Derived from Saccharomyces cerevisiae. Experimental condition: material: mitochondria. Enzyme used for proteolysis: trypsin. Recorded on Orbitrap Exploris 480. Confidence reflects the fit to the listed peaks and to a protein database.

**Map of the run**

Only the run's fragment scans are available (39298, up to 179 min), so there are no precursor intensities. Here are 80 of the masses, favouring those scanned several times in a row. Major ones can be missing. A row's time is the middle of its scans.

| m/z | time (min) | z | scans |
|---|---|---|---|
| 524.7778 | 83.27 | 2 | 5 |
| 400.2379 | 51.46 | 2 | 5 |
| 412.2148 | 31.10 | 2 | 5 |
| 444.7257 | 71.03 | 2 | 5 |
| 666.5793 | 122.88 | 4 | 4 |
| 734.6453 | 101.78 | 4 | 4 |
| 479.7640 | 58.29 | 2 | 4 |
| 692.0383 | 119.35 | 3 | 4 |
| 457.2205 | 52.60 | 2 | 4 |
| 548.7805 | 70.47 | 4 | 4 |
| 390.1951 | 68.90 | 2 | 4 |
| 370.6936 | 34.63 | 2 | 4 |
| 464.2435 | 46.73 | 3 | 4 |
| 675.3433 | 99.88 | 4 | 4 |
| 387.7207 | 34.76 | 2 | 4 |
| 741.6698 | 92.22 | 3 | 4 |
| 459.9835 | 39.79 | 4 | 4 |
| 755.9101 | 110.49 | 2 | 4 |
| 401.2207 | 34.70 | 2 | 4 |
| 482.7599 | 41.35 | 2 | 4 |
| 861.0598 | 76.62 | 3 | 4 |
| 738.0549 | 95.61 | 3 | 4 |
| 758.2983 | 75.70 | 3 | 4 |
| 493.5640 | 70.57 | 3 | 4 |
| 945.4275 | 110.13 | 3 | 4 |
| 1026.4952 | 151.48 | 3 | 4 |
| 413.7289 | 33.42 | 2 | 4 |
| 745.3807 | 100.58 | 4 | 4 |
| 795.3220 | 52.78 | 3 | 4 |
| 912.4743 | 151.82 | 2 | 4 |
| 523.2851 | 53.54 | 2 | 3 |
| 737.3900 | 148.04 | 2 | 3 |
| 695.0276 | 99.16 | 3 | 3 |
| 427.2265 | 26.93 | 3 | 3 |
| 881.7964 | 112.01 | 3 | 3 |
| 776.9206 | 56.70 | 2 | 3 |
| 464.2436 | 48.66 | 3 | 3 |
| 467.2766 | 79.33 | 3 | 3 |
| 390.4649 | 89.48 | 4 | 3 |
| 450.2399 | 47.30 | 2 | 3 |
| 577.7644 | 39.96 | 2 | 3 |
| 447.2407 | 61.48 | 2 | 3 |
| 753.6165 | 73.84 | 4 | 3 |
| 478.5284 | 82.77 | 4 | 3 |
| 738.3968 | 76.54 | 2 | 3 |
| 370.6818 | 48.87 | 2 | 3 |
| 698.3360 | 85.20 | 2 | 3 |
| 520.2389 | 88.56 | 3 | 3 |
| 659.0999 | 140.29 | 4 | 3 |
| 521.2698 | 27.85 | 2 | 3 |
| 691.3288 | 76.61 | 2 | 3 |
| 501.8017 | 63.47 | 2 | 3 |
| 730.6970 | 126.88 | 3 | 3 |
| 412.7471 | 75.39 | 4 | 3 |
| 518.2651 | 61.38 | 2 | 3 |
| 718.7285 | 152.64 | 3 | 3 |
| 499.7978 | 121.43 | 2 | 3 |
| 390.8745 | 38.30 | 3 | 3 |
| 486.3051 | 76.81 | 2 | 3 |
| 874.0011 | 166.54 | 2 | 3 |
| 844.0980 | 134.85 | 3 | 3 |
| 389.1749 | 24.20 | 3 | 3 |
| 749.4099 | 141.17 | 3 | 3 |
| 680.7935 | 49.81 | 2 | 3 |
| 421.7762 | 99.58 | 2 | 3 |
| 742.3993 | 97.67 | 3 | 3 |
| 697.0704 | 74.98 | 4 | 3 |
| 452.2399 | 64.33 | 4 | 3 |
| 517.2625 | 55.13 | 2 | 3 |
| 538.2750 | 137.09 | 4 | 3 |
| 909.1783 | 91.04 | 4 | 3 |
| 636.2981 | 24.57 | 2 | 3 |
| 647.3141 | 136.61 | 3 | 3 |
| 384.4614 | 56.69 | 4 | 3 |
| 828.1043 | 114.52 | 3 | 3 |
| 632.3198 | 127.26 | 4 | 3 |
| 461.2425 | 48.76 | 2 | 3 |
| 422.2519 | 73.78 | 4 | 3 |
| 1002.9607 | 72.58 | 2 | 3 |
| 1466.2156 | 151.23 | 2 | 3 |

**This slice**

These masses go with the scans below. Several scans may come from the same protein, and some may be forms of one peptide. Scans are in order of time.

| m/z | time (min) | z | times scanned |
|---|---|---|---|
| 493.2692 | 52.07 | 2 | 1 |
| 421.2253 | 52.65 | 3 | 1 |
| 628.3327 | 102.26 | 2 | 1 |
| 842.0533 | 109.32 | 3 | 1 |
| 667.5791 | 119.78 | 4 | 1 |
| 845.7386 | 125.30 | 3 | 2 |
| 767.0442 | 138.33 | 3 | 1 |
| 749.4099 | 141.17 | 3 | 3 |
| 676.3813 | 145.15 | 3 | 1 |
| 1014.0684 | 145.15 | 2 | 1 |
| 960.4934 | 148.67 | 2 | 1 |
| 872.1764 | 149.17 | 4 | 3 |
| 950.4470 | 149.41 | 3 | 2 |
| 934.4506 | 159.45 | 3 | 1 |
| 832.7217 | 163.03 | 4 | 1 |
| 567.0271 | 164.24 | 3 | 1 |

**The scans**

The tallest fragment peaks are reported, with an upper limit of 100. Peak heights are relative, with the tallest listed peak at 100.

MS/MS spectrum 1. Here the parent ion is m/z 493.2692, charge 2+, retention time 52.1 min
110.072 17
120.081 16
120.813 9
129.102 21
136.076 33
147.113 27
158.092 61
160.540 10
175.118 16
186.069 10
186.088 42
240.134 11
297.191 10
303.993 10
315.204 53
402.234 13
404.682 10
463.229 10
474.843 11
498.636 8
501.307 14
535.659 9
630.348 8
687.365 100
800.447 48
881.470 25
Candidate: NALGEVSPAK
How sure: 99%
Protein: Genetic interactor of prohibitin 5, mitochondrial (GEP5, Q12393)
Assigned peaks:
687.365 y7
158.092 a2
315.204 y3
800.447 y8
186.088 b2
147.113 y1
129.102 y1-H2O
501.307 y5
402.234 y4
297.191 y3-H2O
630.348 y6

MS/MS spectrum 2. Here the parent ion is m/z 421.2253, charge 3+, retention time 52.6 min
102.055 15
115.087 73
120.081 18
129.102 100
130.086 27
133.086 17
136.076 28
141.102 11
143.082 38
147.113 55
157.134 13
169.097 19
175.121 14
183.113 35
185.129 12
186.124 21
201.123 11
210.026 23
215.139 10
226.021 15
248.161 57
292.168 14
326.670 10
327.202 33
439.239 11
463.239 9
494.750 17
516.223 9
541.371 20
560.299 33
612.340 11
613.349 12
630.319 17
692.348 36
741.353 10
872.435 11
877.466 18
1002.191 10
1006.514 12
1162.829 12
Candidate: AALEK(+57.02)SLEDTK
How sure: 75%
Protein: Keratin, type I cytoskeletal 9 (KRT9, P35527, Homo sapiens) (or a close relative), a common contaminant, if the peptide is right
Assigned peaks:
129.102 y1-H2O
115.087 a2
248.161 y2
147.113 y1
143.082 b2
692.348 y6
183.113 int(SL-H2O)
560.299 y9^2
130.086 y1-NH3
877.466 y7
494.750 y8-H2O^2
102.055 Imm-E
157.134 int(AL-CO)
185.129 int(AL)
1006.514 y8
439.239 y7^2
201.123 int(SL)

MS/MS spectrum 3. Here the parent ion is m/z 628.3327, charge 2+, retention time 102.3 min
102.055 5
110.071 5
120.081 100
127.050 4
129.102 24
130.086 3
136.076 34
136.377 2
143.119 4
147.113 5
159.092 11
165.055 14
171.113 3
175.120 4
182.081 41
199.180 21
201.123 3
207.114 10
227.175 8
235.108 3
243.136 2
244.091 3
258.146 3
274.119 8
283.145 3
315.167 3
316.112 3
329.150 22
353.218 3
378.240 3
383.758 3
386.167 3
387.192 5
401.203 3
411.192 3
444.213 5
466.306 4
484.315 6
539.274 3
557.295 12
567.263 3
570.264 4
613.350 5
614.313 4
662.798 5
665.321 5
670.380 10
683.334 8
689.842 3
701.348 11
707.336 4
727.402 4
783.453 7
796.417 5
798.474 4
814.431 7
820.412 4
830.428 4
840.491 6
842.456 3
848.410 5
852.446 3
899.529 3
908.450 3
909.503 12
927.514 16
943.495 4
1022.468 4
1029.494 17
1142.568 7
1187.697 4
Candidate: ILKEEGIGSFY
How sure: 99%
Protein: Mitochondrial phosphate carrier protein (MIR1, P23641)
Assigned peaks:
120.081 Imm-F
182.081 y1
136.076 Imm-Y
329.150 y2
199.180 a2
1029.494 y9
927.514 b9
909.503 b9-H2O
670.380 b6
207.114 int(SF-CO)
227.175 b2
783.453 b7
1142.568 y10
840.491 b8
484.315 b4
613.350 b5
102.055 Imm-E
143.119 int(GI-CO)
466.306 b4-H2O
258.146 int(KE)
171.113 int(GI)
316.112 int(EEG)
315.167 int(GIGS)
235.108 int(SF)

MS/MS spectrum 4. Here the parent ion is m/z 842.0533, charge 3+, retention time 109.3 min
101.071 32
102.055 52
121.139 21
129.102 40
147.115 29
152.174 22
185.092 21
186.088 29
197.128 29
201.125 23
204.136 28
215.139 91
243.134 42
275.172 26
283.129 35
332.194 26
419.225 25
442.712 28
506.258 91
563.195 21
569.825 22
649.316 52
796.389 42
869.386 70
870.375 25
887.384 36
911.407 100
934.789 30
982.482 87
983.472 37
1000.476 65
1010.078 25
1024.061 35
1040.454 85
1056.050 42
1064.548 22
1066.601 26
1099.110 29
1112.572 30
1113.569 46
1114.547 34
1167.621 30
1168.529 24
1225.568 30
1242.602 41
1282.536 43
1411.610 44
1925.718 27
Candidate: EIETYHNLLEGGQEDFE(+14.02)SSGAGK
How sure: 90%
Protein: Keratin, type I cytoskeletal 9 (KRT9, P35527, Homo sapiens) (or a close relative), a common contaminant
Assigned peaks:
911.407 y9
215.139 a2
506.258 y6
982.482 b8-H2O
1040.454 y10
869.386 b7-H2O
1000.476 b8
649.316 y7
102.055 a1
1113.569 b9
1411.610 y14
1282.536 y13
796.389 y8
243.134 b2
1242.602 b10
129.102 y1-H2O
887.384 b7
101.071 Imm-Q
1225.568 b10-NH3
147.115 y1
186.088 int(GQ)
204.136 y2
332.194 y4
275.172 y3
419.225 y5
870.375 b7-NH3
1168.529 y11

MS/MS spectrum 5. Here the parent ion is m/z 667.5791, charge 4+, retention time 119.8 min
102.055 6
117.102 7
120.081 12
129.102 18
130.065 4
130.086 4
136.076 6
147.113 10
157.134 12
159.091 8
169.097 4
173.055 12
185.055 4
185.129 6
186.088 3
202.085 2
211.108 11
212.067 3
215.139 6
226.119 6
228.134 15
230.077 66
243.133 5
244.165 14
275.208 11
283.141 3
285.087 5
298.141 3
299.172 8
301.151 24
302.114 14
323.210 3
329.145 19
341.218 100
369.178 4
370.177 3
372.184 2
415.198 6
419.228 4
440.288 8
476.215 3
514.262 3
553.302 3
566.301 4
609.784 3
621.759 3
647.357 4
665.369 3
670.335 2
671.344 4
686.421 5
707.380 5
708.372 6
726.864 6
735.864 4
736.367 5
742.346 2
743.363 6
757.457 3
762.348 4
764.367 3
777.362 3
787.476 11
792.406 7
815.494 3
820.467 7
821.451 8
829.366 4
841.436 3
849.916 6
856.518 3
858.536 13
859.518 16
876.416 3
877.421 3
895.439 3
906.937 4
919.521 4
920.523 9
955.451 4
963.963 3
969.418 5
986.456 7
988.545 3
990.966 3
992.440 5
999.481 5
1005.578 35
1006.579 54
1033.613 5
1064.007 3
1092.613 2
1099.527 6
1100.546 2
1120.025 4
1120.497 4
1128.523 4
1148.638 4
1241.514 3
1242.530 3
Candidate: VQALEEANNDLENKIQDW(+3.99)YDKK
How sure: 90%
Protein: Keratin, type I cytoskeletal 9 (KRT9, P35527, Homo sapiens) (or a close relative), a common contaminant
Assigned peaks:
129.102 y1-H2O
228.134 b2
275.208 y2
211.108 b2-NH3
147.113 y1
299.172 b3
159.091 Imm-W
792.406 y12^2
986.456 y7
136.076 Imm-Y
743.363 y5
102.055 Imm-E
726.864 y11-H2O^2
849.916 y13^2
1099.527 y8
999.481 y16^2
736.367 y11^2 isotope
969.418 y7-NH3
735.864 y11^2
955.451 y15-NH3^2
130.086 y1-NH3
671.344 y10^2
906.937 y14^2
1128.523 y18^2
963.963 y15^2
1064.007 y17^2
553.302 y4
990.966 y16-NH3^2
372.184 y5^2
670.335 b6

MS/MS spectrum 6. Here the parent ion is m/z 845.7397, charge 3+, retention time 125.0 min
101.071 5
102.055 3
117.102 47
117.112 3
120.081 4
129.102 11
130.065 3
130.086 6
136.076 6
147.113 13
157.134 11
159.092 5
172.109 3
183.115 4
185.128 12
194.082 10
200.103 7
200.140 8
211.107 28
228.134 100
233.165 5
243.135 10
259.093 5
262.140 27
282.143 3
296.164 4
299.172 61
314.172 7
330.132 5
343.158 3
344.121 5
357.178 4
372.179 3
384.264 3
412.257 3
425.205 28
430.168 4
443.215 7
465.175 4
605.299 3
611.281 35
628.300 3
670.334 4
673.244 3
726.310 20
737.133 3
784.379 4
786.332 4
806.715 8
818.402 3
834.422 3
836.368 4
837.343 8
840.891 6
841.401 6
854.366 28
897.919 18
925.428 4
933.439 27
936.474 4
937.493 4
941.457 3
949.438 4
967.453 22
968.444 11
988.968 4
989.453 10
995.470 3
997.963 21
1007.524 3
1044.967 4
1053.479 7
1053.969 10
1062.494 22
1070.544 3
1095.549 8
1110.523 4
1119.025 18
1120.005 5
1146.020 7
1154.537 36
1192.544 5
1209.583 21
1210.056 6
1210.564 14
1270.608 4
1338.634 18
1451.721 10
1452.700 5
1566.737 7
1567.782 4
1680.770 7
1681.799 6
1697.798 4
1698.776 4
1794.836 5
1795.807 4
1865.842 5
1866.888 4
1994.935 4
Compared with scan 5, this peptide measures about 132.09 Da lighter. Recurring here: scan 5's b2, b3, b6 and y1. Shifted by that mass, divided by the ion's charge: scan 5's y5 to 611.281 (y4 here), y7 to 854.366 (y6 here), y8 to 967.453 (y7 here), y10^2 to 605.299 (y9^2 here), y14^2 to 840.891 (y13^2 here).
Candidate: VQALEEANNDLENKIQDWYDK
How sure: 99%
Protein: Keratin, type I cytoskeletal 9 (KRT9, P35527, Homo sapiens) (or a close relative), a common contaminant
Assigned peaks:
228.134 b2
299.172 b3
1154.537 y19^2
611.281 y4
425.205 y3
854.366 y6
211.107 b2-NH3
933.439 y15^2
262.140 y2
967.453 y7
1062.494 y17^2
997.963 y16^2
1209.583 y9
726.310 y5
1119.025 y18^2
1338.634 y10
897.919 y14^2
1210.564 y20-NH3^2 isotope
147.113 y1
185.128 int(AL)
129.102 y1-H2O
157.134 int(AL-CO)
243.135 int(LE)
1451.721 y11
989.453 y16-NH3^2
1053.969 y17-NH3^2
200.140 a2
837.343 y6-NH3
1095.549 y8
200.103 int(QA)
1680.770 y13
1566.737 y12
443.215 int(ALEE)
314.172 int(ALE)
1146.020 y19-NH3^2
1053.479 y17-H2O^2
136.076 Imm-Y
1210.056 y20-NH3^2
130.086 y1-NH3
840.891 y13^2
259.093 int(EE)
159.092 Imm-W
1794.836 y14
1192.544 y9-NH3
330.132 int(EEA)
344.121 int(NND)
101.071 Imm-Q
1865.842 y15
465.175 int(DWY)
836.368 y6-H2O
1994.935 y16
949.438 y7-H2O
988.968 y16-H2O^2
1110.523 y18-NH3^2
670.334 b6
357.178 int(LEN)
102.055 Imm-E
384.264 a4
172.109 int(QA-CO)
412.257 b4
605.299 y9^2
282.143 b3-NH3
372.179 int(LEE)

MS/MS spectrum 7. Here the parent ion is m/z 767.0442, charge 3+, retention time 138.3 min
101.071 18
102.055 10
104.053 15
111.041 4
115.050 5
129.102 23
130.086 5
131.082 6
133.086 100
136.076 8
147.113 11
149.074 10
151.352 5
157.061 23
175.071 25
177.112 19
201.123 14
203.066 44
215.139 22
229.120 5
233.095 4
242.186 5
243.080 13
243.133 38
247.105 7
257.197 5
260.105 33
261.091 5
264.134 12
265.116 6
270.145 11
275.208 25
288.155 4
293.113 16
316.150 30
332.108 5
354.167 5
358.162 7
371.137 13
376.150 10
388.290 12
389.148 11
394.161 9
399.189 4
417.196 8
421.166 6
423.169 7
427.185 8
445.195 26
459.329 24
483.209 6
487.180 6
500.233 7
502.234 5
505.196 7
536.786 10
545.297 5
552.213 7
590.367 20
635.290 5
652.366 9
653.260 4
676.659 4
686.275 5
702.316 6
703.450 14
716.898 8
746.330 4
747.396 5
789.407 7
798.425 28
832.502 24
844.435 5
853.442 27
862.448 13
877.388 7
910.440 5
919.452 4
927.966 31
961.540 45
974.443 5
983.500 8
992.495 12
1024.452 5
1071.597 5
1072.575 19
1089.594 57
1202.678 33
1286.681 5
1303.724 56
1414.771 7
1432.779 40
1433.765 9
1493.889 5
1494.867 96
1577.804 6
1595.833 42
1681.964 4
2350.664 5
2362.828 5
Candidate: SDLEMQYETLQEELMALKK
How sure: 99%
Protein: Keratin, type I cytoskeletal 9 (KRT9, P35527, Homo sapiens) (or a close relative), a common contaminant
Assigned peaks:
1089.594 y9
1303.724 y11
961.540 y8
203.066 b2
1595.833 y13
1432.779 y12
243.133 int(LE)
260.105 int(MQ)
1202.678 y10
927.966 y15^2
316.150 b3
798.425 y13^2
853.442 y14-H2O^2
445.195 b4
275.208 y2
175.071 a2
832.502 y7
459.329 y4
129.102 y1-H2O
215.139 int(TL)
590.367 y5
1072.575 y9-NH3
101.071 Imm-Q
293.113 int(YE)
104.053 Imm-M
703.450 y6
201.123 int(DL-CO)
243.080 int(EM-H2O)
862.448 y14^2
371.137 int(EMQ-H2O)
388.290 y3
992.495 y16^2
389.148 int(EMQ)
147.113 y1
102.055 Imm-E
376.150 int(YET-H2O)
536.786 y9-NH3^2
652.366 y11^2
394.161 int(YET)
716.898 y12^2
983.500 y16-H2O^2
427.185 b4-H2O
136.076 Imm-Y
417.196 a4
552.213 int(EMQY)
423.169 int(MQY)
358.162 int(DLE)
1414.771 y12-H2O
500.233 int(LQEE)
789.407 y13-H2O^2
265.116 int(YE-CO)
1577.804 y13-H2O
545.297 y9^2
1071.597 y9-H2O
1286.681 y11-NH3
257.197 y2-H2O
502.234 int(LEMQ)
686.275 b6-H2O
229.120 int(DL)
130.086 y1-NH3
261.091 int(EM)
242.186 int(LK)
919.452 y15-NH3^2
288.155 a3
233.095 int(EM-CO)

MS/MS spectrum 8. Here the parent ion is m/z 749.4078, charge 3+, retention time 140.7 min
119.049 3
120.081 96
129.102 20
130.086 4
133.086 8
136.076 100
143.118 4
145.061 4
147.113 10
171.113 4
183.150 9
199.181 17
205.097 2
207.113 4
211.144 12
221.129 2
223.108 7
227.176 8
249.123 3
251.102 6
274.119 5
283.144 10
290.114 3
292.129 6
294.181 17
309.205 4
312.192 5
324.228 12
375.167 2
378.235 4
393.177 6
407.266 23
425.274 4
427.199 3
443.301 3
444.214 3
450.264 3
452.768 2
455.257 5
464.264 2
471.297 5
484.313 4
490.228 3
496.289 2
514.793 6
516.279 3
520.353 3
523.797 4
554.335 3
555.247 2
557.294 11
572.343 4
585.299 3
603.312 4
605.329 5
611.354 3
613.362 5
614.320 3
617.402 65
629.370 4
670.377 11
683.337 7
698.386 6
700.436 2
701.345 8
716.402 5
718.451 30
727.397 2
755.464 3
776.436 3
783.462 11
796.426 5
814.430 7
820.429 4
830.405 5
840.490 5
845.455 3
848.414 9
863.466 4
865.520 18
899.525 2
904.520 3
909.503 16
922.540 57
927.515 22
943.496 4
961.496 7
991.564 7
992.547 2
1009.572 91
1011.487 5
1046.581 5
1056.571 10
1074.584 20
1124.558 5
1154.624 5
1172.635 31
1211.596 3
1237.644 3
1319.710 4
Against scan 3, this peptide measures about 990.55 Da heavier. The peaks in common include that scan's b2, b4, b5, b6, b7, b8 and b9. Moved by the same mass: that scan's y1 to 1172.635 (y10 here), y2 to 1319.710 (y11 here).
Candidate: ILKEEGIGSFYSGFTPILFK
How sure: 99%
Protein: Mitochondrial phosphate carrier protein (MIR1, P23641)
Assigned peaks:
136.076 Imm-Y
120.081 Imm-F
1009.572 y9
617.402 y5
922.540 y8
1172.635 y10
718.451 y6
407.266 y3
927.515 b9
1074.584 b10
129.102 y1-H2O
865.520 y7
199.181 a2
294.181 y2
909.503 b9-H2O
324.228 int(PIL)
211.144 int(PI)
670.377 b6
783.462 b7
147.113 y1
1056.571 b10-H2O
183.150 int(PI-CO)
227.176 b2
223.108 int(YS-CO)
991.564 y9-H2O
251.102 int(YS)
292.129 int(GSF)
393.177 int(SGFT)
455.257 b9-H2O^2
840.490 b8
274.119 int(GSF-H2O)
1154.624 y10-H2O
471.297 int(PILF)
613.362 b5
312.192 int(TPI)
1319.710 y11
130.086 y1-NH3
484.313 b4
143.118 int(GI-CO)
309.205 y5^2
171.113 int(GI)
425.274 int(TPIL)
145.061 int(GS)
755.464 a7
520.353 y4
249.123 int(FT)
1237.644 b11
452.768 y8-H2O^2
221.129 int(FT-CO)
496.289 y9-H2O^2
992.547 y9-NH3
205.097 int(GF)
464.264 b9^2
700.436 y6-H2O
899.525 a9

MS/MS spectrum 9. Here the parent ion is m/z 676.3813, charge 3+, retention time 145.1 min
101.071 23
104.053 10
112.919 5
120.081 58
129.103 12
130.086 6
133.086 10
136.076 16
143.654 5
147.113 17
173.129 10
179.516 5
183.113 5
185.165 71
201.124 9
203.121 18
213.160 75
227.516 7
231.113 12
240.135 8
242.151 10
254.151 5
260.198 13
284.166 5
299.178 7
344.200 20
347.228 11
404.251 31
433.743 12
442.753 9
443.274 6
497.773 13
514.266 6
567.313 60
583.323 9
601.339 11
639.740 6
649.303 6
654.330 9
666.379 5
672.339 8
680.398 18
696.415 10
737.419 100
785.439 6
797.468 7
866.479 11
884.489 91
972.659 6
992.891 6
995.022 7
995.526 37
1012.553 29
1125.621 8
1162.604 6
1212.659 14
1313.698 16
Candidate: LVMVGTLTSLQFGIYGSLK
How sure: 99%
Protein: Mitochondrial phosphate carrier protein (MIR1, P23641)
Assigned peaks:
737.419 y7
884.489 y8
213.160 b2
185.165 a2
567.313 y5
120.081 Imm-F
995.526 y9-NH3
404.251 y4
1012.553 y9
101.071 Imm-Q
344.200 b3
680.398 y6
147.113 y1
1313.698 y12
136.076 Imm-Y
1212.659 y11
260.198 y2
497.773 y9-H2O^2
129.103 y1-H2O
433.743 y8-H2O^2
866.479 y8-H2O
601.339 b6
347.228 y3
696.415 b7-H2O
242.151 int(LQ)
173.129 int(SL-CO)
104.053 Imm-M
201.124 int(SL)
583.323 b6-H2O
442.753 y8^2
1125.621 y10
797.468 b8-H2O
130.086 y1-NH3
443.274 b4
183.113 int(SL-H2O)
284.166 y5^2

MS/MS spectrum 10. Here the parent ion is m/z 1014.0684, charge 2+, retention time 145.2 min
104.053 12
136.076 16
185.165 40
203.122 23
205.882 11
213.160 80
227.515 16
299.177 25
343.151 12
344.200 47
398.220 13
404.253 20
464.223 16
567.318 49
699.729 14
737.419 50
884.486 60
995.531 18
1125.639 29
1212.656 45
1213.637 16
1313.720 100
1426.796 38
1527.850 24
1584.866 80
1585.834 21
Same neutral mass as scan 9, in a different charge state and at about the same time. Shared peaks include that scan's b3, y4, y5, y7, y8, y10, y11 and y12.
Candidate: LVMVGTLTSLQFGIYGSLK
How sure: 99%
Protein: Mitochondrial phosphate carrier protein (MIR1, P23641)
Assigned peaks:
1313.720 y12
1584.866 y15
213.160 b2
884.486 y8
737.419 y7
567.318 y5
344.200 b3
1212.656 y11
185.165 a2
1426.796 y13
1125.639 y10
1527.850 y14
404.253 y4
995.531 y9-NH3
136.076 Imm-Y
104.053 Imm-M

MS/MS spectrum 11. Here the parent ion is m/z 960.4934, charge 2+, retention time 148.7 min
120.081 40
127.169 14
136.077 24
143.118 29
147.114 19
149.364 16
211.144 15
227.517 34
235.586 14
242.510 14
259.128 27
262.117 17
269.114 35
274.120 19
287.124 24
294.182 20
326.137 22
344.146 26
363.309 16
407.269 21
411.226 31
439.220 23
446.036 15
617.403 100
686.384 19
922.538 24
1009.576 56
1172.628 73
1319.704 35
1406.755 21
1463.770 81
Compared with scan 8, the neutral mass is about 326.23 Da lighter. Recurring here: that scan's y1, y2, y3, y5, y8, y9, y10 and y11. Shifted by that mass: scan 8's b5 to 287.124 (b2 here), b6 to 344.146 (b3 here).
Candidate: E(+14.02)E(+14.02)GIGSFYSGFTPILFK
How sure: 90%
Protein: Mitochondrial phosphate carrier protein (MIR1, P23641)
Assigned peaks:
617.403 y5
1463.770 y13
1172.628 y10
1009.576 y9
120.081 Imm-F
269.114 b2-H2O
1319.704 y11
259.128 a2
344.146 b3
136.077 Imm-Y
922.538 y8
287.124 b2
439.220 b4-H2O
326.137 b3-H2O
407.269 y3
1406.755 y12
294.182 y2
147.114 y1
211.144 int(PI)

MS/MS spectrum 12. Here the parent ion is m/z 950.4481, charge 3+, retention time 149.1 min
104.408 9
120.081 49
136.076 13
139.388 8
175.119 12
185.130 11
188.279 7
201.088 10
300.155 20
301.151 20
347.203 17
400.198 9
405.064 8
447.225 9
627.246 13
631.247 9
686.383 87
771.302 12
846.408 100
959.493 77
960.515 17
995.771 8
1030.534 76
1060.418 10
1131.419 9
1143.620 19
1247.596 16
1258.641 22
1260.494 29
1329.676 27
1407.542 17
Candidate: NSVYM(+31.99)GSAAM(+15.99)AEFLADIALC(+57.02)PLEATR
How sure: 85%
Protein: Mitochondrial phosphate carrier protein (MIR1, P23641)
Assigned peaks:
846.408 y7
686.383 y6
959.493 y8
1030.534 y9
120.081 Imm-F
1260.494 b12
1329.676 y12
1258.641 y11
301.151 b3
300.155 int(LAD)
1143.620 y10
347.203 y3
1407.542 b13
627.246 b5
136.076 Imm-Y
771.302 b7
175.119 y1
185.130 int(LA)
1060.418 b10
201.088 int(AE)
447.225 int(FLAD)

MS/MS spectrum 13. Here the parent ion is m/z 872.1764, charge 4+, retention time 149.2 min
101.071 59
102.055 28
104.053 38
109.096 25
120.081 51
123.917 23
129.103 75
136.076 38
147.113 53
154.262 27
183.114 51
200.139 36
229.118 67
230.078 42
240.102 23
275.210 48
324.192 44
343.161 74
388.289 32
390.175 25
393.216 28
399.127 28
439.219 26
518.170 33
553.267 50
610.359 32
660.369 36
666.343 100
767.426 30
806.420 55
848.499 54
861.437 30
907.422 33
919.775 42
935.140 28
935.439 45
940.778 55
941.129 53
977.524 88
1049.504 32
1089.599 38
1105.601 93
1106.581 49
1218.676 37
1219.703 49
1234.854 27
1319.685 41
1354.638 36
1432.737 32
Candidate: (-17.03)-QVLDNLTM(+15.99)EKSDLEMQYETLQEELM(+15.99)ALKK
How sure: 45%
Also possible: (-17.03)-QVLDNLTMEKSDLEM(+15.99)QYETLQEELM(+15.99)ALKK [45%]
These differ only in where the modification sits.
Protein: Keratin, type I cytoskeletal 9 (KRT9, P35527, Homo sapiens) (or a close relative), a common contaminant
Assigned peaks (first sequence):
666.343 b6
1105.601 y9
977.524 y8
129.103 y1-H2O
343.161 int(LDN)
229.118 int(LD)
101.071 Imm-Q
940.778 y23^3
806.420 y13^2
848.499 y7
147.113 y1
183.114 a2
553.267 b5
275.210 y2
324.192 b3
230.078 int(DN)
136.076 Imm-Y
104.053 Imm-M
1218.676 y10
660.369 y11^2
388.289 y3
861.437 y14-H2O^2
102.055 Imm-E
439.219 b4

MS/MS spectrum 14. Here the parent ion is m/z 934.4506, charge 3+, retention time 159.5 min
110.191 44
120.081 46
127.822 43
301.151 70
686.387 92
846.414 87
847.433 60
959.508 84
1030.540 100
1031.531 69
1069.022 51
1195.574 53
Against scan 12, this peptide measures about 47.99 Da lighter. The peaks in common include that scan's b3, y6, y7, y8 and y9.
Candidate: NSVYMGSAAMAEFLADIALC(+57.02)PLEATR
How sure: 60%
Protein: Mitochondrial phosphate carrier protein (MIR1, P23641), if the peptide is right
Assigned peaks:
1030.540 y9
686.387 y6
846.414 y7
959.508 y8
301.151 b3
120.081 Imm-F

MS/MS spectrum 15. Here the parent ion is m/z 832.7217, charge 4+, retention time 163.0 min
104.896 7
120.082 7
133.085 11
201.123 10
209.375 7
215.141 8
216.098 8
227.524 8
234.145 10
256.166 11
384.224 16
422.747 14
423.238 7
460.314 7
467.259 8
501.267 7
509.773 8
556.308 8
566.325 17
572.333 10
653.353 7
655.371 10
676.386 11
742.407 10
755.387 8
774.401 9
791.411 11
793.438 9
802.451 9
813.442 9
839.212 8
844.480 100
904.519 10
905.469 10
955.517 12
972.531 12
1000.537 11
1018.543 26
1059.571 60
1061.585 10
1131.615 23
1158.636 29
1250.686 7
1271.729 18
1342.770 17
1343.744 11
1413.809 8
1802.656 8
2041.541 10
Candidate: LSSTSTTLLNLLSGLTAGLAAAIVSQPADTLLSK
How sure: 90%
Protein: Mitochondrial phosphate carrier protein (MIR1, P23641)
Assigned peaks:
844.480 y8
1059.571 y10
1158.636 y11
1018.543 b10
1131.615 b11
1271.729 y12
1342.770 y13
422.747 y8^2
972.531 y9
955.517 y9-NH3
676.386 y6
1000.537 b10-H2O
791.411 b8
256.166 int(LAA)
234.145 y2
201.123 b2
1413.809 y14
216.098 int(SQ)
215.141 int(TL)
460.314 y4

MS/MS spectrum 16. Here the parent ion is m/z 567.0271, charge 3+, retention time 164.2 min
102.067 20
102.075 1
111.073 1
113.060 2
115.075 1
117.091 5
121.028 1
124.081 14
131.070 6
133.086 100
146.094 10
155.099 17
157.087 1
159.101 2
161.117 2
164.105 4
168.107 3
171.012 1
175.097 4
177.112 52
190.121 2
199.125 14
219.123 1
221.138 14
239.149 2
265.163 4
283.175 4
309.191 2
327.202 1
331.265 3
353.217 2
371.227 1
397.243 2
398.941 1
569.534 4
Candidate: no reliable match

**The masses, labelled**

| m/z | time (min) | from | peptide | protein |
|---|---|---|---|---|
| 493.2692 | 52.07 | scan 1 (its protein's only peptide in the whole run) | NALGEVSPAK | GEP5 (rests on one peptide) |
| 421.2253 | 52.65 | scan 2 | AALEK(+57.02)SLEDTK (uncertain) | KRT9 of Homo sapiens (or a close relative), a contaminant, if the peptide is right |
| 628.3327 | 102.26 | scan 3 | ILKEEGIGSFY | MIR1 |
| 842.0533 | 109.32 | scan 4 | EIETYHNLLEGGQEDFE(+14.02)SSGAGK | KRT9 of Homo sapiens (or a close relative), a contaminant |
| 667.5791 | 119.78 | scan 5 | VQALEEANNDLENKIQDW(+3.99)YDKK | KRT9 of Homo sapiens (or a close relative), a contaminant |
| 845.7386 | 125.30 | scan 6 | VQALEEANNDLENKIQDWYDK | KRT9 of Homo sapiens (or a close relative), a contaminant |
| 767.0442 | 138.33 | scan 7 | SDLEMQYETLQEELMALKK | KRT9 of Homo sapiens (or a close relative), a contaminant |
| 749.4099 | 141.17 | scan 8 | ILKEEGIGSFYSGFTPILFK | MIR1 |
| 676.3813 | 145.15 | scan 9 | LVMVGTLTSLQFGIYGSLK | MIR1 |
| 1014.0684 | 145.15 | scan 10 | LVMVGTLTSLQFGIYGSLK | MIR1 |
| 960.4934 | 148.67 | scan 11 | E(+14.02)E(+14.02)GIGSFYSGFTPILFK | MIR1 |
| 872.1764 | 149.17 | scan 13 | (-17.03)-QVLDNLTM(+15.99)EKSDLEMQYETLQEELM(+15.99)ALKK (site uncertain) | KRT9 of Homo sapiens (or a close relative), a contaminant |
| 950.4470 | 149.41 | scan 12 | NSVYM(+31.99)GSAAM(+15.99)AEFLADIALC(+57.02)PLEATR | MIR1 |
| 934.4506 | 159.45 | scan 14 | NSVYMGSAAMAEFLADIALC(+57.02)PLEATR (uncertain) | MIR1, if the peptide is right |
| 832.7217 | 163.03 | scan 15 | LSSTSTTLLNLLSGLTAGLAAAIVSQPADTLLSK | MIR1 |
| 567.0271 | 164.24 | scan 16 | no label | - |

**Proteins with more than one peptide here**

- Scans 3, 8, 9, 10, 11, 12 and 15: 6 peptides of Mitochondrial phosphate carrier protein (MIR1, P23641). These scans cover residues 115-140, 160-179, 208-241 and 277-295 of its 311 residues. Scan 14 may belong here too.
- Scans 4, 5, 6, 7 and 13: 5 peptides of Keratin, type I cytoskeletal 9 (KRT9, P35527, Homo sapiens), a common contaminant. These scans cover residues 171-192, 262-290 and 450-472 of its 623 residues. Scan 2 may belong here too.